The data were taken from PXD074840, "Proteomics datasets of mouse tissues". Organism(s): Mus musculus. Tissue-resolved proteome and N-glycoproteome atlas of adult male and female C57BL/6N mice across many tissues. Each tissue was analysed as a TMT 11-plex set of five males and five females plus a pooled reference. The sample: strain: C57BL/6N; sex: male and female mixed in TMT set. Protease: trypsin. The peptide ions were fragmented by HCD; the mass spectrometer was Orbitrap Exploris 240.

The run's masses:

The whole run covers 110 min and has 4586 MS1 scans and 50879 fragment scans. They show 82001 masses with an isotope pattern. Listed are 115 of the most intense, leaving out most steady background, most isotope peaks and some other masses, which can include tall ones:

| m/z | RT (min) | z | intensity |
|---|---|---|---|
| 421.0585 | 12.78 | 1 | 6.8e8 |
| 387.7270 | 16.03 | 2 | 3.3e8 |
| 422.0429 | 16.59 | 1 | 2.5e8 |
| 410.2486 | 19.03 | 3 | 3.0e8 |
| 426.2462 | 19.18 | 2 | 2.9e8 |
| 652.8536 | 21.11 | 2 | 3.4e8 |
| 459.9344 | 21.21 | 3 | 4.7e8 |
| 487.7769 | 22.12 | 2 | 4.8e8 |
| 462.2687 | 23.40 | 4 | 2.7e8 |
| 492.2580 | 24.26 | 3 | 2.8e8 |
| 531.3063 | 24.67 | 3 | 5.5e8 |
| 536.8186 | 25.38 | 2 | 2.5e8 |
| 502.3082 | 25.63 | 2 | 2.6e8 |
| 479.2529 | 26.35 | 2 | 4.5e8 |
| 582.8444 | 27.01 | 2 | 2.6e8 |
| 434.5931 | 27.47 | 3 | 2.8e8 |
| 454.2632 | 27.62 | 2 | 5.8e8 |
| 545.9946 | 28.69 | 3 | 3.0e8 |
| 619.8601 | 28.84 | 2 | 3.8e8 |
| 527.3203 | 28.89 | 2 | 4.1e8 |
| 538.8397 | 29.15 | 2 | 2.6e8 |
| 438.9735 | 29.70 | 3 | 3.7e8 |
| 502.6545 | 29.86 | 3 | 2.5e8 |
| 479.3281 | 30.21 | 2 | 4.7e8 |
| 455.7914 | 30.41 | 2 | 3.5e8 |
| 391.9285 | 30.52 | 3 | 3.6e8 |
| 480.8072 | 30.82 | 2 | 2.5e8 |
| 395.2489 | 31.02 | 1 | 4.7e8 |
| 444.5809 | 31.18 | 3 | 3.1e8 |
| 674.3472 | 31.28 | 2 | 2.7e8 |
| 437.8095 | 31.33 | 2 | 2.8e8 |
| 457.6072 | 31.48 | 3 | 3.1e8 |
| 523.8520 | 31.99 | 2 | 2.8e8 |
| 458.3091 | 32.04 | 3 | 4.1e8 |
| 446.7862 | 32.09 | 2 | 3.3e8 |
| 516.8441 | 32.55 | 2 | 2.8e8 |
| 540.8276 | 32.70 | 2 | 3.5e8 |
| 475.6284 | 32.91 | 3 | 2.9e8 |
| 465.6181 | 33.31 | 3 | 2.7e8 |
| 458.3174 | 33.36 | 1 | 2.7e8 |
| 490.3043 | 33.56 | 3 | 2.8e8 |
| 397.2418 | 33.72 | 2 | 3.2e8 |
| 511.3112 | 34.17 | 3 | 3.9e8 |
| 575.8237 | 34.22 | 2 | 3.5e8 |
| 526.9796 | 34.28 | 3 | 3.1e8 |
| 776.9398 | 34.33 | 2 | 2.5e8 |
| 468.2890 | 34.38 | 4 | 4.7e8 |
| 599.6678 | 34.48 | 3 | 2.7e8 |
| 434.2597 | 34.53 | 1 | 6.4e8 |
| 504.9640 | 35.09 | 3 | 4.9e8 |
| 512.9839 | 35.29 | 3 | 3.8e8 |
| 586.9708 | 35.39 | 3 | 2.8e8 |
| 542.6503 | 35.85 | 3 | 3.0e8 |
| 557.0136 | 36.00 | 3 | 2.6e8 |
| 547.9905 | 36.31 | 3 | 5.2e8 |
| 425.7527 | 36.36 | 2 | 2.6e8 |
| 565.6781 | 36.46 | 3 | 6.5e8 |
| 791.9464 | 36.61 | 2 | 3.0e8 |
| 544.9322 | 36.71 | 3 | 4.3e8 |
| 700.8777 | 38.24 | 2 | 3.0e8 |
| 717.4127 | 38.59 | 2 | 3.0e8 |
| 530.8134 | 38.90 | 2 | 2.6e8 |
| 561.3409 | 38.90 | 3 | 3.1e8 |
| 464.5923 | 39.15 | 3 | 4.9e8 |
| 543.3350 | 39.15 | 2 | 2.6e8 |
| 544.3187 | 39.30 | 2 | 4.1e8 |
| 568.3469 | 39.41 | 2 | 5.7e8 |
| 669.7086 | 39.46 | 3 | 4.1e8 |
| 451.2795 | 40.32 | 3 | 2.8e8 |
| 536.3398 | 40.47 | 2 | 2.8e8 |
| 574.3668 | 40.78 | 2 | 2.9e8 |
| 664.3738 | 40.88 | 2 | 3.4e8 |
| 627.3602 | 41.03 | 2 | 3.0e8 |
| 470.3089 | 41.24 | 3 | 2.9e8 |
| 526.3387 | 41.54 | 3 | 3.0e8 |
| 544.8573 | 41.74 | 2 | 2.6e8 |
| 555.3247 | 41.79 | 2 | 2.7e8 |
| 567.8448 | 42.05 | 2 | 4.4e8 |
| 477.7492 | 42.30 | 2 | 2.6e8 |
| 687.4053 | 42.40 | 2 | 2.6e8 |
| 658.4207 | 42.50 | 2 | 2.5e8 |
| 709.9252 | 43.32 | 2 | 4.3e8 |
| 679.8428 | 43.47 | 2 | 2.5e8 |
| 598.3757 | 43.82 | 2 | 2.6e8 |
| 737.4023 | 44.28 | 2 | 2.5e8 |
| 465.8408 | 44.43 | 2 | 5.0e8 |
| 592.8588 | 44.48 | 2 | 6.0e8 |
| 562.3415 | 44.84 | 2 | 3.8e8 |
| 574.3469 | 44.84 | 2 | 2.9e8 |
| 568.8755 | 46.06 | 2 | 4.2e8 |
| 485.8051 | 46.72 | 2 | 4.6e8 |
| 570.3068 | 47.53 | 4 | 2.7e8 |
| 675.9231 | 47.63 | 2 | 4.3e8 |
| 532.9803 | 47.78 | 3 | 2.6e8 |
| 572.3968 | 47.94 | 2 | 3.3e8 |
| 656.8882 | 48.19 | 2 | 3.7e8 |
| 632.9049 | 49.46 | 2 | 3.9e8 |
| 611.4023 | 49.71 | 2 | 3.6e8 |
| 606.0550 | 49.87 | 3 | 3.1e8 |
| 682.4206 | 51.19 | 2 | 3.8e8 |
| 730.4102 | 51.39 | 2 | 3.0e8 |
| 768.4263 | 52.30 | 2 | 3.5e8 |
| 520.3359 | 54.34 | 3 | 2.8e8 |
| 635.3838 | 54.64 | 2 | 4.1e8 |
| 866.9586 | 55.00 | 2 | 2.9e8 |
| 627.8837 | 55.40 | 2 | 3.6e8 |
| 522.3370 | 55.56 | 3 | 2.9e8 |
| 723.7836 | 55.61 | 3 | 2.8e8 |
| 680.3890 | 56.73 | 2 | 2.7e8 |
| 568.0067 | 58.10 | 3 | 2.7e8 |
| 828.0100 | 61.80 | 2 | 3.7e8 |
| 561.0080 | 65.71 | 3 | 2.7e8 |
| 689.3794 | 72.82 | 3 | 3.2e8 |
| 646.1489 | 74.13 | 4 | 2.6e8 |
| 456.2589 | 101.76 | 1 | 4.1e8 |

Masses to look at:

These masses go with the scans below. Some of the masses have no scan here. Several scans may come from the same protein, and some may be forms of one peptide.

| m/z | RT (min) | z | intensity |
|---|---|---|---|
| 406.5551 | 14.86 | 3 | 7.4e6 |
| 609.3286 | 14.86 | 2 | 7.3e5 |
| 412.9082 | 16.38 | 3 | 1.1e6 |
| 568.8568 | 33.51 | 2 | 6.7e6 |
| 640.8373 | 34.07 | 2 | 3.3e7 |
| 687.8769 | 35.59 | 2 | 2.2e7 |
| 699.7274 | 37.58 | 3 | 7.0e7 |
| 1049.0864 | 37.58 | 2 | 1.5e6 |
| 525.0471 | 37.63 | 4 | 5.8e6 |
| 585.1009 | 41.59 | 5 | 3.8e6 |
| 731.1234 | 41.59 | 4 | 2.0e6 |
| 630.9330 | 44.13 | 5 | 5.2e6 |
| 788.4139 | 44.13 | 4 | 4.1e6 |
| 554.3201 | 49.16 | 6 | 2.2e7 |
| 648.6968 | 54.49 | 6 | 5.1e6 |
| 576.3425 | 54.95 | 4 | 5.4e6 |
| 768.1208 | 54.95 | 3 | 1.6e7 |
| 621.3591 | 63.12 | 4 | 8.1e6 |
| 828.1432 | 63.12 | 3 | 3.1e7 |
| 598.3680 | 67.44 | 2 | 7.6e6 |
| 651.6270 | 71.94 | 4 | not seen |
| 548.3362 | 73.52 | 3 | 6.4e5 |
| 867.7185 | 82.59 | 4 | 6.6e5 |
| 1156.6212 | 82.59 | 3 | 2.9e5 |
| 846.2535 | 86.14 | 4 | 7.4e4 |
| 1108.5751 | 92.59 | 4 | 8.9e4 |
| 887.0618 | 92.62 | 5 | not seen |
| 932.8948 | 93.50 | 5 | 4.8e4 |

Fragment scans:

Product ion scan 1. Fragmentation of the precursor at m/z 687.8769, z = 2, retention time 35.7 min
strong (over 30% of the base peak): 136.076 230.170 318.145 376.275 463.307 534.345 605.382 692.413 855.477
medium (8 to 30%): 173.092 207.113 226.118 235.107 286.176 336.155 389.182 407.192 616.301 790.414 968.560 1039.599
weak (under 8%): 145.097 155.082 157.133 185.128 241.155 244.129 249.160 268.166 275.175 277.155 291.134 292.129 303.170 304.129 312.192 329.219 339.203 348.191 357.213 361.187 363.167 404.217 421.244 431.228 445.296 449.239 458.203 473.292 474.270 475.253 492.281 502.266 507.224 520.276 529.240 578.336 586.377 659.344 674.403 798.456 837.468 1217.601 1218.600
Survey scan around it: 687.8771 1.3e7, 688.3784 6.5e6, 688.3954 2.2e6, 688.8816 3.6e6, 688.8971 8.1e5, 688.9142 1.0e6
Annotated peaks: no ion series assigned
Peptide matches: not identified

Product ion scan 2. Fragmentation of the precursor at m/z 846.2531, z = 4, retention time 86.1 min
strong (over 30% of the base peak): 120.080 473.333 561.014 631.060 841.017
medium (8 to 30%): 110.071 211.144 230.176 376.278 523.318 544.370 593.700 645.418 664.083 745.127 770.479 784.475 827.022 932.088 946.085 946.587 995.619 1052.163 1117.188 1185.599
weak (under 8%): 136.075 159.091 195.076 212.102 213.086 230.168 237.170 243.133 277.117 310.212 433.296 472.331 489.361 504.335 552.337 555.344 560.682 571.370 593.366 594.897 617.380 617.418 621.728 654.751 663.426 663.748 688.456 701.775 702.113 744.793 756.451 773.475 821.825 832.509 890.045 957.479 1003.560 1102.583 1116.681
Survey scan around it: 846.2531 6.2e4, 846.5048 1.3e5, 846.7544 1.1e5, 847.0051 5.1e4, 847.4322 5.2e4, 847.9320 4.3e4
Annotated peaks:
y1: 376.278
y2: 473.333
y2++: 237.170
y3: 544.370
y4: 645.418
y5: 773.475
y7: 1003.560
b3: 571.370
b6++: 594.897
b7++: 663.426
b9++: 784.475
b9+++: 523.318
b10++: 841.017
b10+++: 561.014
b11+++: 593.366
b12++: 946.085
b12+++: 631.060
b13++: 995.619
b13+++: 664.083
b14++: 1052.163
b14+++: 701.775
b15++: 1116.681
b15+++: 744.793
y5-NH3: 756.451
b10-NH3++: 832.509
internal LP: 211.144
internal IE: 243.133
internal EF: 277.117
internal PLV: 310.212
imm. H: 110.071
imm. F: 120.080
b11+++ isotope: 593.700
b14+++ isotope: 702.113
b15+++ isotope: 745.127
b12++ isotope: 946.587
b15++ isotope: 1117.188
Peptide matches:
1. (tmt)-LLDFIK(tmt)HNQLPLVIEFTEQTAPK(tmt) (secure)

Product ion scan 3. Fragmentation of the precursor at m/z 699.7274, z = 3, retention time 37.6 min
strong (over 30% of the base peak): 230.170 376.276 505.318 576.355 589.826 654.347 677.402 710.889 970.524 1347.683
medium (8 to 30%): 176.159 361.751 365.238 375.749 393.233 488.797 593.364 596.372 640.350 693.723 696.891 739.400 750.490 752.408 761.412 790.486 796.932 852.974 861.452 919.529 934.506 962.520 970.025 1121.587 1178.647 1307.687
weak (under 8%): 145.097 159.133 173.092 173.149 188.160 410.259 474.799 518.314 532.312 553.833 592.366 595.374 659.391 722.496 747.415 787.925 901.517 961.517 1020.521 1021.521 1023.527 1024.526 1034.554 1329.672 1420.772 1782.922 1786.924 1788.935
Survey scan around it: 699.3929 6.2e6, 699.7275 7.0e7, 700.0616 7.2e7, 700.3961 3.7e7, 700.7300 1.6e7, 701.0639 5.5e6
Annotated peaks:
y1: 376.276
y2: 505.318
y3: 576.355
y4: 677.402
y5: 790.486
y6: 919.529
y7: 1034.554
y8: 1121.587
y10: 1347.683
y11++: 852.974
b1: 393.233
b2: 750.490
b2++: 375.749
b4++: 488.797
b5++: 532.312
b6: 1178.647
b6++: 589.826
b7: 1307.687
b7++: 654.347
b8: 1420.772
b8++: 710.889
b9++: 761.412
b10++: 796.932
b11++: 861.452
y4-H2O: 659.391
y6-H2O: 901.517
y10-H2O: 1329.672
b9-H2O++: 752.408
b10-H2O++: 787.925
a1: 365.238
a2: 722.496
parent-H2O+++: 693.723
internal TA-CO: 145.097
internal TA: 173.092
tag ion: 230.170
Peptide matches:
1. (tmt)-YK(tmt)PESDELTAEK(tmt) (secure)

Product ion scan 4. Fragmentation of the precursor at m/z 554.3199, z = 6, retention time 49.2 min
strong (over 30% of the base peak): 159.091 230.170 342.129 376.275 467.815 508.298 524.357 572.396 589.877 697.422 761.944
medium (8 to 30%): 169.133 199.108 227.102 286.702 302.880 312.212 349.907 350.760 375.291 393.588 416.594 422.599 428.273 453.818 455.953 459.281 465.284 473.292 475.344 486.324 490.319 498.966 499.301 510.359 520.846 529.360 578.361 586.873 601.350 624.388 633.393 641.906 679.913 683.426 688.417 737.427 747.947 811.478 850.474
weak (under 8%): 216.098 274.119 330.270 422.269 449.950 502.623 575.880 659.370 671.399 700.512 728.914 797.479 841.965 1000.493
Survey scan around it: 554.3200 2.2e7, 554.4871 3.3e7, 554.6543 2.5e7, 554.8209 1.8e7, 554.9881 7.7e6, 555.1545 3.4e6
Annotated peaks:
y1: 376.275
y2: 475.344
y3: 572.396
y3++: 286.702
y5++: 529.360
y6++: 586.873
y7++: 679.913
y8++: 737.427
y10++: 850.474
b2: 700.512
b2++: 350.760
b4++: 467.815
b4+++: 312.212
b5++: 524.357
b5+++: 349.907
b6++: 589.877
b6+++: 393.588
b7++: 633.393
b7+++: 422.599
b8++: 697.422
b8+++: 465.284
b9++: 761.944
b9+++: 508.298
b10++: 811.478
y4-NH3: 683.426
y5-NH3++: 520.846
y6-NH3++: 578.361
y7-NH3++: 671.399
y8-NH3++: 728.914
y10-NH3++: 841.965
b7-H2O++: 624.388
b8-H2O++: 688.417
internal PE-CO: 199.108
internal SQ: 216.098
internal PE: 227.102
internal PED: 342.129
internal DK(tmt): 473.292
internal K(tmt)Q: 486.324
internal DK(tmt)Q: 601.350
internal WDK(tmt): 659.370
internal PEDWDK(tmt): 1000.493
imm. W: 159.091
tag ion: 230.170
Peptide matches:
1. (tmt)-IK(tmt)PHLMSQEVPEDWDK(tmt)QPVK(tmt) (secure)

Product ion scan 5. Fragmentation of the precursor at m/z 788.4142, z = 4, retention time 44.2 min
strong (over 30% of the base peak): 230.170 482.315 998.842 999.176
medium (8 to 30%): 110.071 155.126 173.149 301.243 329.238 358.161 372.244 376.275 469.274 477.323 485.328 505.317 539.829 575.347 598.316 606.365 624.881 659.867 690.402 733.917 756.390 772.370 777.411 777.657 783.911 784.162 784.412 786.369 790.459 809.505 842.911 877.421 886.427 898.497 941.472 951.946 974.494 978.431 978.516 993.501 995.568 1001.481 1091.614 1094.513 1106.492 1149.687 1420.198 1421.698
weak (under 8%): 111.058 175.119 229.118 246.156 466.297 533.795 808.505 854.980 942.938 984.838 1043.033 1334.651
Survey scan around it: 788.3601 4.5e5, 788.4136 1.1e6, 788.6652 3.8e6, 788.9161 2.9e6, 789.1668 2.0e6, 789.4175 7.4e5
Annotated peaks:
y1: 376.275
y2: 505.317
y3: 606.365
y4++: 482.315
y5++: 539.829
y6: 1149.687
y6++: 575.347
y7++: 624.881
y8++: 690.402
y9++: 733.917
y10++: 790.459
y11++: 854.980
y12++: 898.497
y13++: 978.516
y14++: 1043.033
y20+++: 941.472
b1: 329.238
b2: 466.297
b6++: 469.274
b7++: 533.795
b8++: 598.316
b11++: 786.369
b12++: 842.911
b13++: 886.427
b14++: 951.946
b15++: 1001.481
b17++: 1094.513
b13-H2O++: 877.421
b14-H2O++: 942.938
a1: 301.243
parent-H2O++++: 783.911
parent-NH3++++: 784.162
imm. H: 110.071
tag ion: 230.170
parent-NH3++++ isotope: 784.412
Peptide matches:
1. (tmt)-VHTVRDEEC(cam)SELSMVADK(tmt)TEK(tmt) (secure)

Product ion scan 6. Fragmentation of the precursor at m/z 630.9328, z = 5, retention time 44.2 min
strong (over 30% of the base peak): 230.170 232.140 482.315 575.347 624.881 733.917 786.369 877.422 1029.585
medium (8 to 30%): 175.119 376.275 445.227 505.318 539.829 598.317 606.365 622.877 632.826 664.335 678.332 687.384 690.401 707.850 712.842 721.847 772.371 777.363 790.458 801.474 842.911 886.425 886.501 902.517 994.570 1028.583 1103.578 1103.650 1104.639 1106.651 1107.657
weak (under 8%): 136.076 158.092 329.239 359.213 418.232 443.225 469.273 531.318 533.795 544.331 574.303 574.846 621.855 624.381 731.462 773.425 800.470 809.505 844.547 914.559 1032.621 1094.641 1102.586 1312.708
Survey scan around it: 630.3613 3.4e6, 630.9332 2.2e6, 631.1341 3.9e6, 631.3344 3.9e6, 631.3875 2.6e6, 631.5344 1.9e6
Same neutral mass as scan 5, at another charge and at about the same time. The peaks in common include scan 5's y3, y4++, y5++, y6++, y7++, y8++, y9++ and y10++.
Annotated peaks:
y1: 376.275
y2: 505.318
y3: 606.365
y4++: 482.315
y5++: 539.829
y6++: 575.347
y7++: 624.881
y8++: 690.401
y9++: 733.917
y10++: 790.458
b1: 329.239
b6++: 469.273
b7++: 533.795
b8++: 598.317
b9++: 678.332
b10++: 721.847
b11++: 786.369
b12++: 842.911
b13++: 886.425
y5-NH3++: 531.318
b10-H2O++: 712.842
b11-H2O++: 777.363
b13-H2O++: 877.422
internal ADK(tmt): 544.331
tag ion: 230.170
Peptide matches:
1. (tmt)-VHTVRDEEC(cam)SELSMVADK(tmt)TEK(tmt) (secure)
Probably mixed in: (tmt)-EGASILLDGR (2+, m/z 630.36): y1 175.119, y2 232.140, b4 574.303, b5 687.384, b6 800.470, b8 1028.583

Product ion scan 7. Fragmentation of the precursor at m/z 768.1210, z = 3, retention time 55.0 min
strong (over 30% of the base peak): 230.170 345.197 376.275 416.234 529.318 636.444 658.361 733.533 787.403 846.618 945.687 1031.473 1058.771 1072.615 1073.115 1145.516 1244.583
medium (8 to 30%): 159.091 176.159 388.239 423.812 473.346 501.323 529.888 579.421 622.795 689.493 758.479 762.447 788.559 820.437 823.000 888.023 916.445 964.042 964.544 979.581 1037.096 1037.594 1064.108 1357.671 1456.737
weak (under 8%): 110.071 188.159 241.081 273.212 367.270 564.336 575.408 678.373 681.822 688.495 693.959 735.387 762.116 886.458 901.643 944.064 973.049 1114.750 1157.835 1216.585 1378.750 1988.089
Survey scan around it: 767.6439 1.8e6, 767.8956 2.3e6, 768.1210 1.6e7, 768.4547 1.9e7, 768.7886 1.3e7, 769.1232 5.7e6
Annotated peaks:
y1: 376.275
y2: 733.533
y2++: 367.270
y3: 846.618
y3++: 423.812
y4: 945.687
y4++: 473.346
y5: 1058.771
y5++: 529.888
y6: 1157.835
y6++: 579.421
y7++: 636.444
y8++: 693.959
y9++: 758.479
y10++: 823.000
y12++: 944.064
y13++: 979.581
b1: 345.197
b2: 416.234
b3: 529.318
b4: 658.361
b5: 787.403
b6: 916.445
b7: 1031.473
b8: 1145.516
b9: 1244.583
b10: 1357.671
b11: 1456.737
b13++: 964.042
a2: 388.239
a3: 501.323
a9: 1216.585
parent-H2O+++: 762.116
parent-NH3+++: 762.447
tag ion: 230.170
b13++ isotope: 964.544
Peptide matches:
1. (tmt)-DALEEEDNVLVLK(tmt)K(tmt) (secure)

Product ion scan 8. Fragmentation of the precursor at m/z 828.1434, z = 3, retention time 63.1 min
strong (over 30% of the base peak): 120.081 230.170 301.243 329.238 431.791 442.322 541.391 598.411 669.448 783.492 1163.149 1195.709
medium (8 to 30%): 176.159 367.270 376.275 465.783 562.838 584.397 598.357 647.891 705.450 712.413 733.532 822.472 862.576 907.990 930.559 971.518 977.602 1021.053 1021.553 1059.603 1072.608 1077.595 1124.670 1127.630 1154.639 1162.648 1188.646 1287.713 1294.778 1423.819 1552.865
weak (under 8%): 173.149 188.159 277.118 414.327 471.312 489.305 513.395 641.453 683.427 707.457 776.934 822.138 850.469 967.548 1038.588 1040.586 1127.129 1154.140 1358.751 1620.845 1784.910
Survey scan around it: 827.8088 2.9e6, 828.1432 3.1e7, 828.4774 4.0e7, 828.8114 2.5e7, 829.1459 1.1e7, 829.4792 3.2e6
Annotated peaks:
y1: 376.275
y2: 733.532
y2++: 367.270
y3: 862.576
y3++: 431.791
y4: 977.602
y4++: 489.305
y5: 1124.670
y5++: 562.838
y6: 1195.709
y6++: 598.357
y7: 1294.778
y7++: 647.891
y8: 1423.819
y8++: 712.413
y9: 1552.865
y9++: 776.934
y10++: 850.469
y13++: 971.518
y14++: 1021.053
y15++: 1077.595
b1: 329.238
b2: 442.322
b3: 541.391
b4: 598.411
b5: 669.448
b6: 783.492
b7: 930.559
b8: 1059.603
b9: 1188.646
b10: 1287.713
b11: 1358.751
b13: 1620.845
a1: 301.243
a2: 414.327
a3: 513.395
a5: 641.453
parent-H2O+++: 822.138
parent-NH3+++: 822.472
internal FE: 277.118
imm. F: 120.081
tag ion: 230.170
y14++ isotope: 1021.553
Peptide matches:
1. (tmt)-VLVGANFEEVAFDEK(tmt)K(tmt) (secure)

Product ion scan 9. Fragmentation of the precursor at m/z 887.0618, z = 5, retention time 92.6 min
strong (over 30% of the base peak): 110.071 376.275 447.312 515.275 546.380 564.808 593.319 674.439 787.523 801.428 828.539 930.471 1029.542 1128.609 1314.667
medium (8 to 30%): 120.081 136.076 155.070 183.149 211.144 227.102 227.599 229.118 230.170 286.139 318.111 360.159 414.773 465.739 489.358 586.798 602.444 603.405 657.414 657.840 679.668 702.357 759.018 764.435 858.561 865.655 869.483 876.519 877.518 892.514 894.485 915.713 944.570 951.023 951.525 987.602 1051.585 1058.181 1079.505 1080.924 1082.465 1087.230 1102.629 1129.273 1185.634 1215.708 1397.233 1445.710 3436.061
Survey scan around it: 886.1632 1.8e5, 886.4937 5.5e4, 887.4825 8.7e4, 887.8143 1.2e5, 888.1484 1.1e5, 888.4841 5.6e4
Annotated peaks:
y1: 376.275
y2: 447.312
y12++: 894.485
y13++: 951.023
y27+++: 1087.230
b9: 869.483
b12++: 586.798
b14: 1314.667
b14++: 657.840
imm. F: 120.081
tag ion: 230.170
y13++ isotope: 951.525
Peptide matches:
1. RTGPAATTLSDTAAAESLVDSSEVTVIGFFK(tmt)DVESDSAK(tmt) (uncertain)

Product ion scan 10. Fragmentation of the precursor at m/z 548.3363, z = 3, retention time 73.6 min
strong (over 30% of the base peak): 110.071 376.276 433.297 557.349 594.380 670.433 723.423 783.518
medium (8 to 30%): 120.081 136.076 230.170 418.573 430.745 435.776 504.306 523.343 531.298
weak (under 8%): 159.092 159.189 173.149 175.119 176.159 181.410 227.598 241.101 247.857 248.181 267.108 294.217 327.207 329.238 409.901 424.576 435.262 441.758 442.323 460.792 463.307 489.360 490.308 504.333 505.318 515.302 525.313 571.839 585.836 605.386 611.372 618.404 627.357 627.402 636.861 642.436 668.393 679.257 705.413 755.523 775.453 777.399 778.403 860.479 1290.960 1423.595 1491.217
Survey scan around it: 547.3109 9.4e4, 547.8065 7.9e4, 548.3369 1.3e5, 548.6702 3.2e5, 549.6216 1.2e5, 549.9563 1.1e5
Annotated peaks:
y1: 376.276
y2: 523.343
y3: 594.380
y4: 723.423
y5: 860.479
y5++: 430.745
b1: 329.238
b2: 442.323
b3: 557.349
b4: 670.433
b5: 783.518
b6++: 460.792
b7++: 525.313
y4-H2O: 705.413
a4: 642.436
a5: 755.523
internal HE: 267.108
imm. H: 110.071
imm. F: 120.081
tag ion: 230.170
Peptide matches:
1. (tmt)-VLDLLHEAFK(tmt) (secure)

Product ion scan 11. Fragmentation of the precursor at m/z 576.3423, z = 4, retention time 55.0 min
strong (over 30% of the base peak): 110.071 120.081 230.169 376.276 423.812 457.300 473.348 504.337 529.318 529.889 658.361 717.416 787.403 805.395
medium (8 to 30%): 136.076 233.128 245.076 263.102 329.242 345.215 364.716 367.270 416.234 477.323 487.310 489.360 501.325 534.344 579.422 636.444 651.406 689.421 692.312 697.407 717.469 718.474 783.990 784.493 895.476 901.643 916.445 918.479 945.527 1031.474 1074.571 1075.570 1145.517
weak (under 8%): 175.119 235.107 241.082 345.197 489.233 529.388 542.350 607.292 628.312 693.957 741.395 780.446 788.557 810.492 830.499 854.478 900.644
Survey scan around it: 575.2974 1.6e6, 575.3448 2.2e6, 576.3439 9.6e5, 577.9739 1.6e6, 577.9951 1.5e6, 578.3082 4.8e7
The same neutral mass as scan 7, at another charge and at about the same time. Shared peaks include that scan's y1, y2++, y3++, y4++, y5++, y6++, y7++ and y8++.
Annotated peaks:
y1: 376.276
y2++: 367.270
y3++: 423.812
y4++: 473.348
y5++: 529.889
y6++: 579.422
y7++: 636.444
y8++: 693.957
b1: 345.197
b2: 416.234
b3: 529.318
b4: 658.361
b5: 787.403
b6: 916.445
b7: 1031.474
b8: 1145.517
a3: 501.325
tag ion: 230.169
Peptide matches:
1. (tmt)-DALEEEDNVLVLK(tmt)K(tmt) (secure)

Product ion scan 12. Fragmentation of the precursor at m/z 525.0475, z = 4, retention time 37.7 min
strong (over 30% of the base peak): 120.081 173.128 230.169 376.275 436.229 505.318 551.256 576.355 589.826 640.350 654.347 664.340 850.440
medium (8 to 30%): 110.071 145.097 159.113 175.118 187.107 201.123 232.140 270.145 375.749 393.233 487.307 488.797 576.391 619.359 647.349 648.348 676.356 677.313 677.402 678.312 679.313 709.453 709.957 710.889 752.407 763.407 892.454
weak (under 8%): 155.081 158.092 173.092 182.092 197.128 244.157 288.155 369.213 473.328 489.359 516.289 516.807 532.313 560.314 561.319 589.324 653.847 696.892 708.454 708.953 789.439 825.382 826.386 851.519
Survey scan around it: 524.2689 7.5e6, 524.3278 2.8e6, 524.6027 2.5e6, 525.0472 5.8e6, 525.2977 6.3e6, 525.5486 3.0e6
Same neutral mass as scan 3, in a different charge state and at about the same time. Shared peaks include that scan's b5++, b6++, b7++, b8++, y1, y2, y3 and y4.
Annotated peaks:
y1: 376.275
y2: 505.318
y3: 576.355
y4: 677.402
b1: 393.233
b2++: 375.749
b4++: 488.797
b5++: 532.313
b6++: 589.826
b7++: 654.347
b8++: 710.889
y2-H2O: 487.307
y2-H2O++: 244.157
b9-H2O++: 752.407
tag ion: 230.169
Peptide matches:
1. (tmt)-YK(tmt)PESDELTAEK(tmt) (secure)

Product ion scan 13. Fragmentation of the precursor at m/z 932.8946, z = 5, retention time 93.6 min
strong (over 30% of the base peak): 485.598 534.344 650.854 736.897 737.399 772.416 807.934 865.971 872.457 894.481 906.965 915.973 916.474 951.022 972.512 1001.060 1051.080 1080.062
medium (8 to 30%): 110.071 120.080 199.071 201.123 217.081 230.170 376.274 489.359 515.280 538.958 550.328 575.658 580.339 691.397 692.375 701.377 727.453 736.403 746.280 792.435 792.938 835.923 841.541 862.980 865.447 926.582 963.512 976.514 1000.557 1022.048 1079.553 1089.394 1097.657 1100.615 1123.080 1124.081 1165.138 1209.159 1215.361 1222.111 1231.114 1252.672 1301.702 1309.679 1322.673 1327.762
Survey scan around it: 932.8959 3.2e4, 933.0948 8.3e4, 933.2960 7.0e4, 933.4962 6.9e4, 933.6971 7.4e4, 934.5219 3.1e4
Annotated peaks:
y1: 376.274
y3: 534.344
y5: 736.403
y6: 865.447
y10++: 792.435
y11++: 865.971
y12++: 894.481
y13++: 951.022
y14++: 1000.557
y15++: 1051.080
y16++: 1100.615
y17++: 1165.138
y20++: 1309.679
b11++: 650.854
b12++: 701.377
b13++: 736.897
b14++: 772.416
b15++: 807.934
b16++: 872.457
b17++: 915.973
b18++: 972.512
b19++: 1022.048
b21++: 1123.080
b23++: 1231.114
b12-H2O++: 692.375
b17-H2O++: 906.965
b18-H2O++: 963.512
b23-H2O++: 1222.111
internal DT-H2O: 199.071
internal LS: 201.123
internal DT: 217.081
imm. F: 120.080
tag ion: 230.170
b13++ isotope: 737.399
y10++ isotope: 792.938
b17++ isotope: 916.474
y14++ isotope: 1001.060
Peptide matches:
1. (tmt)-RTGPAATTLSDTAAAESLVDSSEVTVIGFFK(tmt)DVESDSAK(tmt) (secure)

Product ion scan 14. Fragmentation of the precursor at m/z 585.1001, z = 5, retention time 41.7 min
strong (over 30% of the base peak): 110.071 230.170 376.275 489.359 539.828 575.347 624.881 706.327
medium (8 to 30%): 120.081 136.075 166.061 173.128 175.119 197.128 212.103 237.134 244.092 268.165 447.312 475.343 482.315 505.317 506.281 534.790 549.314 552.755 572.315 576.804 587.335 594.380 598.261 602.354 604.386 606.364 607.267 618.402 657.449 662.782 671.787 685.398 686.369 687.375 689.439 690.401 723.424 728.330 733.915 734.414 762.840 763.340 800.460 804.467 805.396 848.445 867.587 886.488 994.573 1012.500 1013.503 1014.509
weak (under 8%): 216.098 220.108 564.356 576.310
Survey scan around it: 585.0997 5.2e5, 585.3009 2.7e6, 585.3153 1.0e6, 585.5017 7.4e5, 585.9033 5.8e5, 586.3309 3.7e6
Relative to scan 6, this peptide measures about 229.16 Da lighter. Shared peaks include scan 6's y2, y3, y4++, y5++, y6++, y7++, y8++ and y9++. Moved by the same mass, divided by the ion's charge: scan 6's b10++ to 607.267, b11++ to 671.787, b12++ to 728.330.
Annotated peaks:
y1: 376.275
y2: 505.317
y3: 606.364
y4++: 482.315
y5++: 539.828
y6++: 575.347
y7++: 624.881
y8++: 690.401
y9++: 733.915
b2: 237.134
b10++: 607.267
b11++: 671.787
b12++: 728.330
b10-H2O++: 598.261
b11-H2O++: 662.782
b13-H2O++: 762.840
imm. H: 110.071
tag ion: 230.170
y9++ isotope: 734.414
b13-H2O++ isotope: 763.340
Peptide matches:
1. VHTVRDEEC(cam)SELSMVADK(tmt)TEK(tmt) (secure)

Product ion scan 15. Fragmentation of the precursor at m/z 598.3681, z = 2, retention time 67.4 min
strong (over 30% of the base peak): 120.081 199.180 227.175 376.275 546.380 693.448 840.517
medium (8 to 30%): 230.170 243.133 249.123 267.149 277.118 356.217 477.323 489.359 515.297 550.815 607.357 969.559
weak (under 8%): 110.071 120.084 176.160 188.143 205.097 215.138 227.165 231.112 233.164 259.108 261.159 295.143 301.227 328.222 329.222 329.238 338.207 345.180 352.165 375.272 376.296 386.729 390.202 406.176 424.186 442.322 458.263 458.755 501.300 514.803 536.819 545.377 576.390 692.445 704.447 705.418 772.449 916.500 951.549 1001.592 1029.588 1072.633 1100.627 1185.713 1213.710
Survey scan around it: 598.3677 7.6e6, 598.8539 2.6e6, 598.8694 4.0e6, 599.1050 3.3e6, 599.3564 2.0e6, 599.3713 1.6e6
Annotated peaks:
y1: 376.275
y2: 489.359
y3: 546.380
y4: 693.448
y5: 840.517
y6: 969.559
b2: 227.175
b3: 356.217
y6-H2O: 951.549
b3-H2O: 338.207
a2: 199.180
a3: 328.222
internal FG: 205.097
internal LE-CO: 215.138
internal LE: 243.133
internal EF-CO: 249.123
internal EF-H2O: 259.108
internal FF-CO: 267.149
internal EF: 277.118
internal FF: 295.143
internal FFG: 352.165
internal LEF: 390.202
internal EFF-H2O: 406.176
internal EFF: 424.186
imm. F: 120.081
tag ion: 230.170
Peptide matches:
1. ILEFFGLK(tmt) (secure)

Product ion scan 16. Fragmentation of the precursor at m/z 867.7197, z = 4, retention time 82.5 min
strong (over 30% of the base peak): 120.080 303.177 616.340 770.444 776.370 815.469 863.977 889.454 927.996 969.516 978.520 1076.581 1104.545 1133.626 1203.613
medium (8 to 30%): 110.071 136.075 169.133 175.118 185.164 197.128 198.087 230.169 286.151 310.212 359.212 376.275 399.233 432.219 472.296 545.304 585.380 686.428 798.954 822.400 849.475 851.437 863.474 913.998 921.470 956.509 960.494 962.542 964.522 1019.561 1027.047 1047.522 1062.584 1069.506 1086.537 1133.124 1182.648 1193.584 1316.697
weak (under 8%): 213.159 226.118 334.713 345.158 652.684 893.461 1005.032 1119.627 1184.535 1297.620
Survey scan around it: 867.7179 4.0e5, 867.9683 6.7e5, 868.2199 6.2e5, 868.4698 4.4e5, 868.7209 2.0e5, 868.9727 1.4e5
Annotated peaks:
y1: 175.118
y2: 303.177
y3: 432.219
y4: 545.304
y5: 616.340
y6: 776.370
y7: 889.454
y8: 960.494
y9: 1047.522
y10: 1104.545
y11: 1203.613
y12: 1316.697
b1: 359.212
b2: 472.296
b3: 585.380
b4: 686.428
b5: 815.469
b6: 962.542
b7: 1019.561
b9++: 770.444
b10++: 798.954
b11++: 863.474
b12++: 927.996
b13++: 978.520
b14++: 1027.047
b15++: 1076.581
b16++: 1133.124
y2-NH3: 286.151
y10-H2O: 1086.537
b13-H2O++: 969.516
internal PV-CO: 169.133
internal VI-CO: 185.164
internal PV: 197.128
internal VI: 213.159
internal PVI: 310.212
internal ALC(cam): 345.158
imm. F: 120.080
imm. Y: 136.075
tag ion: 230.169
b11++ isotope: 863.977
b16++ isotope: 1133.626
Peptide matches:
1. (tmt)-ELLTEFGYK(tmt)GEETPVIVGSALC(cam)ALEQR (secure)
Probably mixed in: (tmt)-LC(cam)DFGVSGQLIDSMANSFVGTR (3+, m/z 868.43): b5 822.400, y8 851.437, b6 921.470, y10 1069.506, y11 1184.535, b9 1193.584, y12 1297.620

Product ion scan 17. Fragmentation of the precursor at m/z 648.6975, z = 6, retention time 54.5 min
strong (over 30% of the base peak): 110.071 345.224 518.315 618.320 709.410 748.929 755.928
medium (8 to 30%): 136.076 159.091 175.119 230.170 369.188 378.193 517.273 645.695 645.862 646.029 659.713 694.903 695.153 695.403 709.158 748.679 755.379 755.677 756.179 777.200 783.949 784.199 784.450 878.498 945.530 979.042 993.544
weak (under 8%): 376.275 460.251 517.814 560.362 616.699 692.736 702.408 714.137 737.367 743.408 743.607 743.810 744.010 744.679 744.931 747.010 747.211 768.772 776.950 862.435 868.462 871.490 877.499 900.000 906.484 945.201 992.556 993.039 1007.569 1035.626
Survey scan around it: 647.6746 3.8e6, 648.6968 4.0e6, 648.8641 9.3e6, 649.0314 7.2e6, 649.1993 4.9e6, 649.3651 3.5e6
Annotated peaks: no ion series assigned
Peptide matches: no reliable match

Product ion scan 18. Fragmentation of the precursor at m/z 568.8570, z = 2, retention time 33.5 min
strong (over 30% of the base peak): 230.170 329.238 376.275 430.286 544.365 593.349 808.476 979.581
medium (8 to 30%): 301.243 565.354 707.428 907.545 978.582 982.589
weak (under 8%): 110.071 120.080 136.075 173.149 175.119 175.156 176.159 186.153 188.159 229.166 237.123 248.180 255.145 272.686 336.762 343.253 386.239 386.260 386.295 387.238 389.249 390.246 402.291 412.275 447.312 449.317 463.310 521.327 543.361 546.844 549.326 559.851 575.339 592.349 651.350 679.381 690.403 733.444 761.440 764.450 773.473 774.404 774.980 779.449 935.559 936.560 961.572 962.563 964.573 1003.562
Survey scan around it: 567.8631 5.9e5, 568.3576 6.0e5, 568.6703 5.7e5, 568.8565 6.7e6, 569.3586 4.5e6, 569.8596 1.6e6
Annotated peaks: no ion series assigned
Peptide matches: unassigned

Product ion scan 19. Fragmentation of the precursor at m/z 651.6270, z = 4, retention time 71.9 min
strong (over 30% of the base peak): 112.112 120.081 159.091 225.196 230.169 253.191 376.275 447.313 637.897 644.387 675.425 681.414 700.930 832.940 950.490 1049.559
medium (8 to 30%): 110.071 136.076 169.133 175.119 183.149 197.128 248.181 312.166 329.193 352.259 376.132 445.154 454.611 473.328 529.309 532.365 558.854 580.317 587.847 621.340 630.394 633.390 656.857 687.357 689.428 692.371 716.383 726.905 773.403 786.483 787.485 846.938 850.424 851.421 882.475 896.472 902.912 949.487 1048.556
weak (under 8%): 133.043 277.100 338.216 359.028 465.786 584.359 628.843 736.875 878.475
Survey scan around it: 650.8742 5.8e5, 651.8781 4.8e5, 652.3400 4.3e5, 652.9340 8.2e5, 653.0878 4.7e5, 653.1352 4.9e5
Annotated peaks:
y1: 175.119
y3: 329.193
y5: 529.309
y6: 692.371
y8: 878.475
b4++: 465.786
b6++: 587.847
b7++: 644.387
b8++: 700.930
y3-NH3: 312.166
imm. F: 120.081
imm. Y: 136.076
tag ion: 230.169
Peptide matches:
1. (tmt)-DLDK(tmt)PFLLPVESVYSIPGR (secure)

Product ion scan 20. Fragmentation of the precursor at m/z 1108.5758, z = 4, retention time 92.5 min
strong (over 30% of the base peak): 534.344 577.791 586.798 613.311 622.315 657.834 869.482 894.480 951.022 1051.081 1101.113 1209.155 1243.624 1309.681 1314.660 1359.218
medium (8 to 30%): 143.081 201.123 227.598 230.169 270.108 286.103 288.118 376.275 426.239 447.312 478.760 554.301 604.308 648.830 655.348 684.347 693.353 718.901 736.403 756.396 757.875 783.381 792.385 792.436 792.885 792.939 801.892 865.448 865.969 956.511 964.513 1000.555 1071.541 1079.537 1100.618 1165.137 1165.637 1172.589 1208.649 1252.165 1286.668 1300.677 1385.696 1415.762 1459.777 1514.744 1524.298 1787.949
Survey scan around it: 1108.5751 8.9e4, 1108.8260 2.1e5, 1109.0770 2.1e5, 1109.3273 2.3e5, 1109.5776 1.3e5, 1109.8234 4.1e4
Relative to scan 13, this peptide measures about 229.16 Da lighter. Shared peaks include scan 13's y11++, y12++, y13++, y14++, y15++, y16++, y17++ and y20++. Shifted by that mass, divided by the ion's charge: that scan's b12++ to 586.798, b13++ to 622.315, b14++ to 657.834, b15++ to 693.353, b16++ to 757.875.
Annotated peaks:
y1: 376.275
y2: 447.312
y3: 534.344
y5: 736.403
y6: 865.448
y7: 964.513
y8: 1079.537
y9++: 718.901
y10++: 792.436
y11++: 865.969
y12: 1787.949
y12++: 894.480
y13++: 951.022
y14++: 1000.555
y15++: 1051.081
y16++: 1100.618
y17++: 1165.137
y18++: 1208.649
y19++: 1252.165
y20++: 1309.681
y21++: 1359.218
y22++: 1415.762
b6: 554.301
b7: 655.348
b8: 756.396
b9: 869.482
b10: 956.511
b10++: 478.760
b11: 1071.541
b12: 1172.589
b12++: 586.798
b13: 1243.624
b13++: 622.315
b14: 1314.660
b14++: 657.834
b15: 1385.696
b15++: 693.353
b16: 1514.744
b16++: 757.875
y20-H2O++: 1300.677
b9-H2O++: 426.239
b12-H2O++: 577.791
b13-H2O++: 613.311
b14-H2O++: 648.830
b15-H2O++: 684.347
b17-H2O++: 792.385
a14: 1286.668
internal AA: 143.081
internal LS: 201.123
internal DTA-H2O: 270.108
internal DTA: 288.118
tag ion: 230.169
b17-H2O++ isotope: 792.885
y10++ isotope: 792.939
y16++ isotope: 1101.113
y17++ isotope: 1165.637
y18++ isotope: 1209.155
Peptide matches:
1. RTGPAATTLSDTAAAESLVDSSEVTVIGFFK(tmt)DVESDSAK(tmt) (secure)

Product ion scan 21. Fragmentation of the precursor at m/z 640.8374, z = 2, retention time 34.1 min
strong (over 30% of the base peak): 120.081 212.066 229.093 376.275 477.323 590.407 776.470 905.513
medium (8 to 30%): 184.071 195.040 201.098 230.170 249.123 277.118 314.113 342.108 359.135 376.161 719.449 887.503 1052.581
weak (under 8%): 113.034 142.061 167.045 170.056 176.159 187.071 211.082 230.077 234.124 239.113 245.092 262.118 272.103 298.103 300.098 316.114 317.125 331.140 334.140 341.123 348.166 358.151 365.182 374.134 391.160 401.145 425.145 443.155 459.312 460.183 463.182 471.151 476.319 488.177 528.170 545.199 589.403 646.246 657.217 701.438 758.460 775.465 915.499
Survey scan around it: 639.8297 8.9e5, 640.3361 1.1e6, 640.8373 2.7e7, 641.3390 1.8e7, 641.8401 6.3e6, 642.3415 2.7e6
Annotated peaks:
y1: 376.275
y2: 477.323
y3: 590.407
y4: 719.449
y5: 776.470
y6: 905.513
y7: 1052.581
b2: 229.093
b3: 376.161
y2-H2O: 459.312
y4-H2O: 701.438
y5-H2O: 758.460
y6-H2O: 887.503
b2-H2O: 211.082
b2-NH3: 212.066
b3-H2O: 358.151
b3-NH3: 359.135
b4-NH3: 488.177
b5-NH3: 545.199
a2: 201.098
a3: 348.166
internal EG: 187.071
internal NF-CO: 234.124
internal FE-CO: 249.123
internal NF: 262.118
internal FE: 277.118
internal EGE-H2O: 298.103
internal EGE: 316.114
internal FEG: 334.140
internal NFE: 391.160
internal FEGE: 463.182
imm. F: 120.081
tag ion: 230.170
Peptide matches:
1. NNFEGEITK(tmt) (secure)

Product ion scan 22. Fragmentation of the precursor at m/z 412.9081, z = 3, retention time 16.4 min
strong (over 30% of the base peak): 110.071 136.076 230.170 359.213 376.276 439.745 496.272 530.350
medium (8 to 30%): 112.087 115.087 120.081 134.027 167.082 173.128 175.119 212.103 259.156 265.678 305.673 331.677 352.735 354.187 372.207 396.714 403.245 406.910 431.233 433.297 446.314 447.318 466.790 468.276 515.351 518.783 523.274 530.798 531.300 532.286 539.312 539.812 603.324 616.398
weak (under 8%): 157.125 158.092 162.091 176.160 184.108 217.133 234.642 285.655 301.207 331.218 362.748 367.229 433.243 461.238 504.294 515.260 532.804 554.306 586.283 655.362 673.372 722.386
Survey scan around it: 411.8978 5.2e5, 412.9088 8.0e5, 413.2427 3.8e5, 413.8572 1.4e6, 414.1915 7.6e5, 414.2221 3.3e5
Annotated peaks:
y1: 376.276
y2: 433.297
y3: 530.350
y3++: 265.678
b1: 359.213
b2: 496.272
b4++: 354.187
a1: 331.218
a2: 468.276
imm. H: 110.071
tag ion: 230.170
Peptide matches:
1. (tmt)-EHPNPGK(tmt) (probable)

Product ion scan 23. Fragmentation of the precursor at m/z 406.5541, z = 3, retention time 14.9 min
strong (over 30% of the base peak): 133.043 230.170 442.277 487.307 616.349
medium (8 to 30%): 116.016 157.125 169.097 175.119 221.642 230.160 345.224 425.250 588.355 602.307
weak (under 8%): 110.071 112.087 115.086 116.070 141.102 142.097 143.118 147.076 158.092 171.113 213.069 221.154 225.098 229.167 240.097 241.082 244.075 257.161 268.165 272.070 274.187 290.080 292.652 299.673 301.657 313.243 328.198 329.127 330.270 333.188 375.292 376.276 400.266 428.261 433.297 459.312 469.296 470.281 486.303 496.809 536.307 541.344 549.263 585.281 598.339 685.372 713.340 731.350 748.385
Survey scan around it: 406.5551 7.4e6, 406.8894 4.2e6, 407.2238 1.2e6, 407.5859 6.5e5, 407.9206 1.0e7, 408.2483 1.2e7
Annotated peaks:
y1: 175.119
y2: 274.187
y3: 345.224
y4: 442.277
y4++: 221.642
y5: 602.307
y5++: 301.657
y6: 731.350
b2: 487.307
b3: 616.349
y1-NH3: 158.092
y2-NH3: 257.161
y3-NH3: 328.198
y4-NH3: 425.250
y5-NH3: 585.281
y6-H2O: 713.340
b2-H2O: 469.296
b2-NH3: 470.281
b3-H2O: 598.339
b3-H2O++: 299.673
a1: 330.270
a2: 459.312
a3: 588.355
internal PA-CO: 141.102
internal AV-CO: 143.118
internal PA: 169.097
internal AV: 171.113
internal PAV: 268.165
internal EC(cam)-H2O: 272.070
internal EC(cam): 290.080
internal C(cam)PA: 329.127
imm. R-NH3: 112.087
imm. C(cam): 133.043
tag ion: 230.170
Peptide matches:
1. K(tmt)EEC(cam)PAVR (probable)

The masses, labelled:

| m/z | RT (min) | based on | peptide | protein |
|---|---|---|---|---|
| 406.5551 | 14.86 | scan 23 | K(tmt)EEC(cam)PAVR | P4hb |
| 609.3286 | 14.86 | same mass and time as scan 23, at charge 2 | K(tmt)EEC(cam)PAVR | P4hb |
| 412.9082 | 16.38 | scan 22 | (tmt)-EHPNPGK(tmt) | Dtx3l (or a close relative) |
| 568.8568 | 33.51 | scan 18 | unassigned | - |
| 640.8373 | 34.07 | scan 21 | NNFEGEITK(tmt) | P4hb |
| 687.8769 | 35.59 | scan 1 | unassigned | - |
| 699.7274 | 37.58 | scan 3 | (tmt)-YK(tmt)PESDELTAEK(tmt) | P4hb |
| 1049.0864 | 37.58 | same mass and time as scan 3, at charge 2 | (tmt)-YK(tmt)PESDELTAEK(tmt) | P4hb |
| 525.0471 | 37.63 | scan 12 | (tmt)-YK(tmt)PESDELTAEK(tmt) | P4hb |
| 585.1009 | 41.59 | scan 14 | VHTVRDEEC(cam)SELSMVADK(tmt)TEK(tmt) | Mup17 |
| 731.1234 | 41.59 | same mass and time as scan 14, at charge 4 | VHTVRDEEC(cam)SELSMVADK(tmt)TEK(tmt) | Mup17 |
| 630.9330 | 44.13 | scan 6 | (tmt)-VHTVRDEEC(cam)SELSMVADK(tmt)TEK(tmt) | Mup17 |
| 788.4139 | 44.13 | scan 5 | (tmt)-VHTVRDEEC(cam)SELSMVADK(tmt)TEK(tmt) | Mup17 |
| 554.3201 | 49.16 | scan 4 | (tmt)-IK(tmt)PHLMSQEVPEDWDK(tmt)QPVK(tmt) | P4hb |
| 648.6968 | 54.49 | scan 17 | unassigned | - |
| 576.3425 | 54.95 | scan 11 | (tmt)-DALEEEDNVLVLK(tmt)K(tmt) | P4hb |
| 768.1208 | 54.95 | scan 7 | (tmt)-DALEEEDNVLVLK(tmt)K(tmt) | P4hb |
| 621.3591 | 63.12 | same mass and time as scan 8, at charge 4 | (tmt)-VLVGANFEEVAFDEK(tmt)K(tmt) | P4hb |
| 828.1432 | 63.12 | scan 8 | (tmt)-VLVGANFEEVAFDEK(tmt)K(tmt) | P4hb |
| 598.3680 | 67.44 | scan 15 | ILEFFGLK(tmt) | P4hb |
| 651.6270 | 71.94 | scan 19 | (tmt)-DLDK(tmt)PFLLPVESVYSIPGR | Tufm |
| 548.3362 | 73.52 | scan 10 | (tmt)-VLDLLHEAFK(tmt) | Dtx3l |
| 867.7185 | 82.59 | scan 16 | (tmt)-ELLTEFGYK(tmt)GEETPVIVGSALC(cam)ALEQR | Tufm |
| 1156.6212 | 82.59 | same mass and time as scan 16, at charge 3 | (tmt)-ELLTEFGYK(tmt)GEETPVIVGSALC(cam)ALEQR | Tufm |
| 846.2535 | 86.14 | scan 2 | (tmt)-LLDFIK(tmt)HNQLPLVIEFTEQTAPK(tmt) | P4hb |
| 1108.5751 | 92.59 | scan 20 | RTGPAATTLSDTAAAESLVDSSEVTVIGFFK(tmt)DVESDSAK(tmt) | P4hb |
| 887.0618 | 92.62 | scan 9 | RTGPAATTLSDTAAAESLVDSSEVTVIGFFK(tmt)DVESDSAK(tmt) (uncertain) | P4hb, if the peptide is right |
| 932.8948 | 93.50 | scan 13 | (tmt)-RTGPAATTLSDTAAAESLVDSSEVTVIGFFK(tmt)DVESDSAK(tmt) | P4hb |

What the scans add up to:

- Scans 2, 3, 4, 7, 8, 11, 12, 13, 15, 20, 21 and 23: 9 peptides of Protein disulfide-isomerase (P4hb, P09103). These scans cover residues 20-33, 134-172, 216-224, 227-249, 303-318, 329-340 and 353-388 of its 509 residues. Scan 9 may belong here too.
- Scans 10 and 22: 2 peptides of E3 ubiquitin-protein ligase DTX3L (Dtx3l, Q3UIR3). These scans cover residues 655-661 and 681-690 of its 748 residues. 1 of the peptides could also come from a close relative.
- Scans 16 and 19: 2 peptides of Elongation factor Tu, mitochondrial (Tufm, Q8BFR5). These scans cover residues 201-227 and 253-271 of its 452 residues.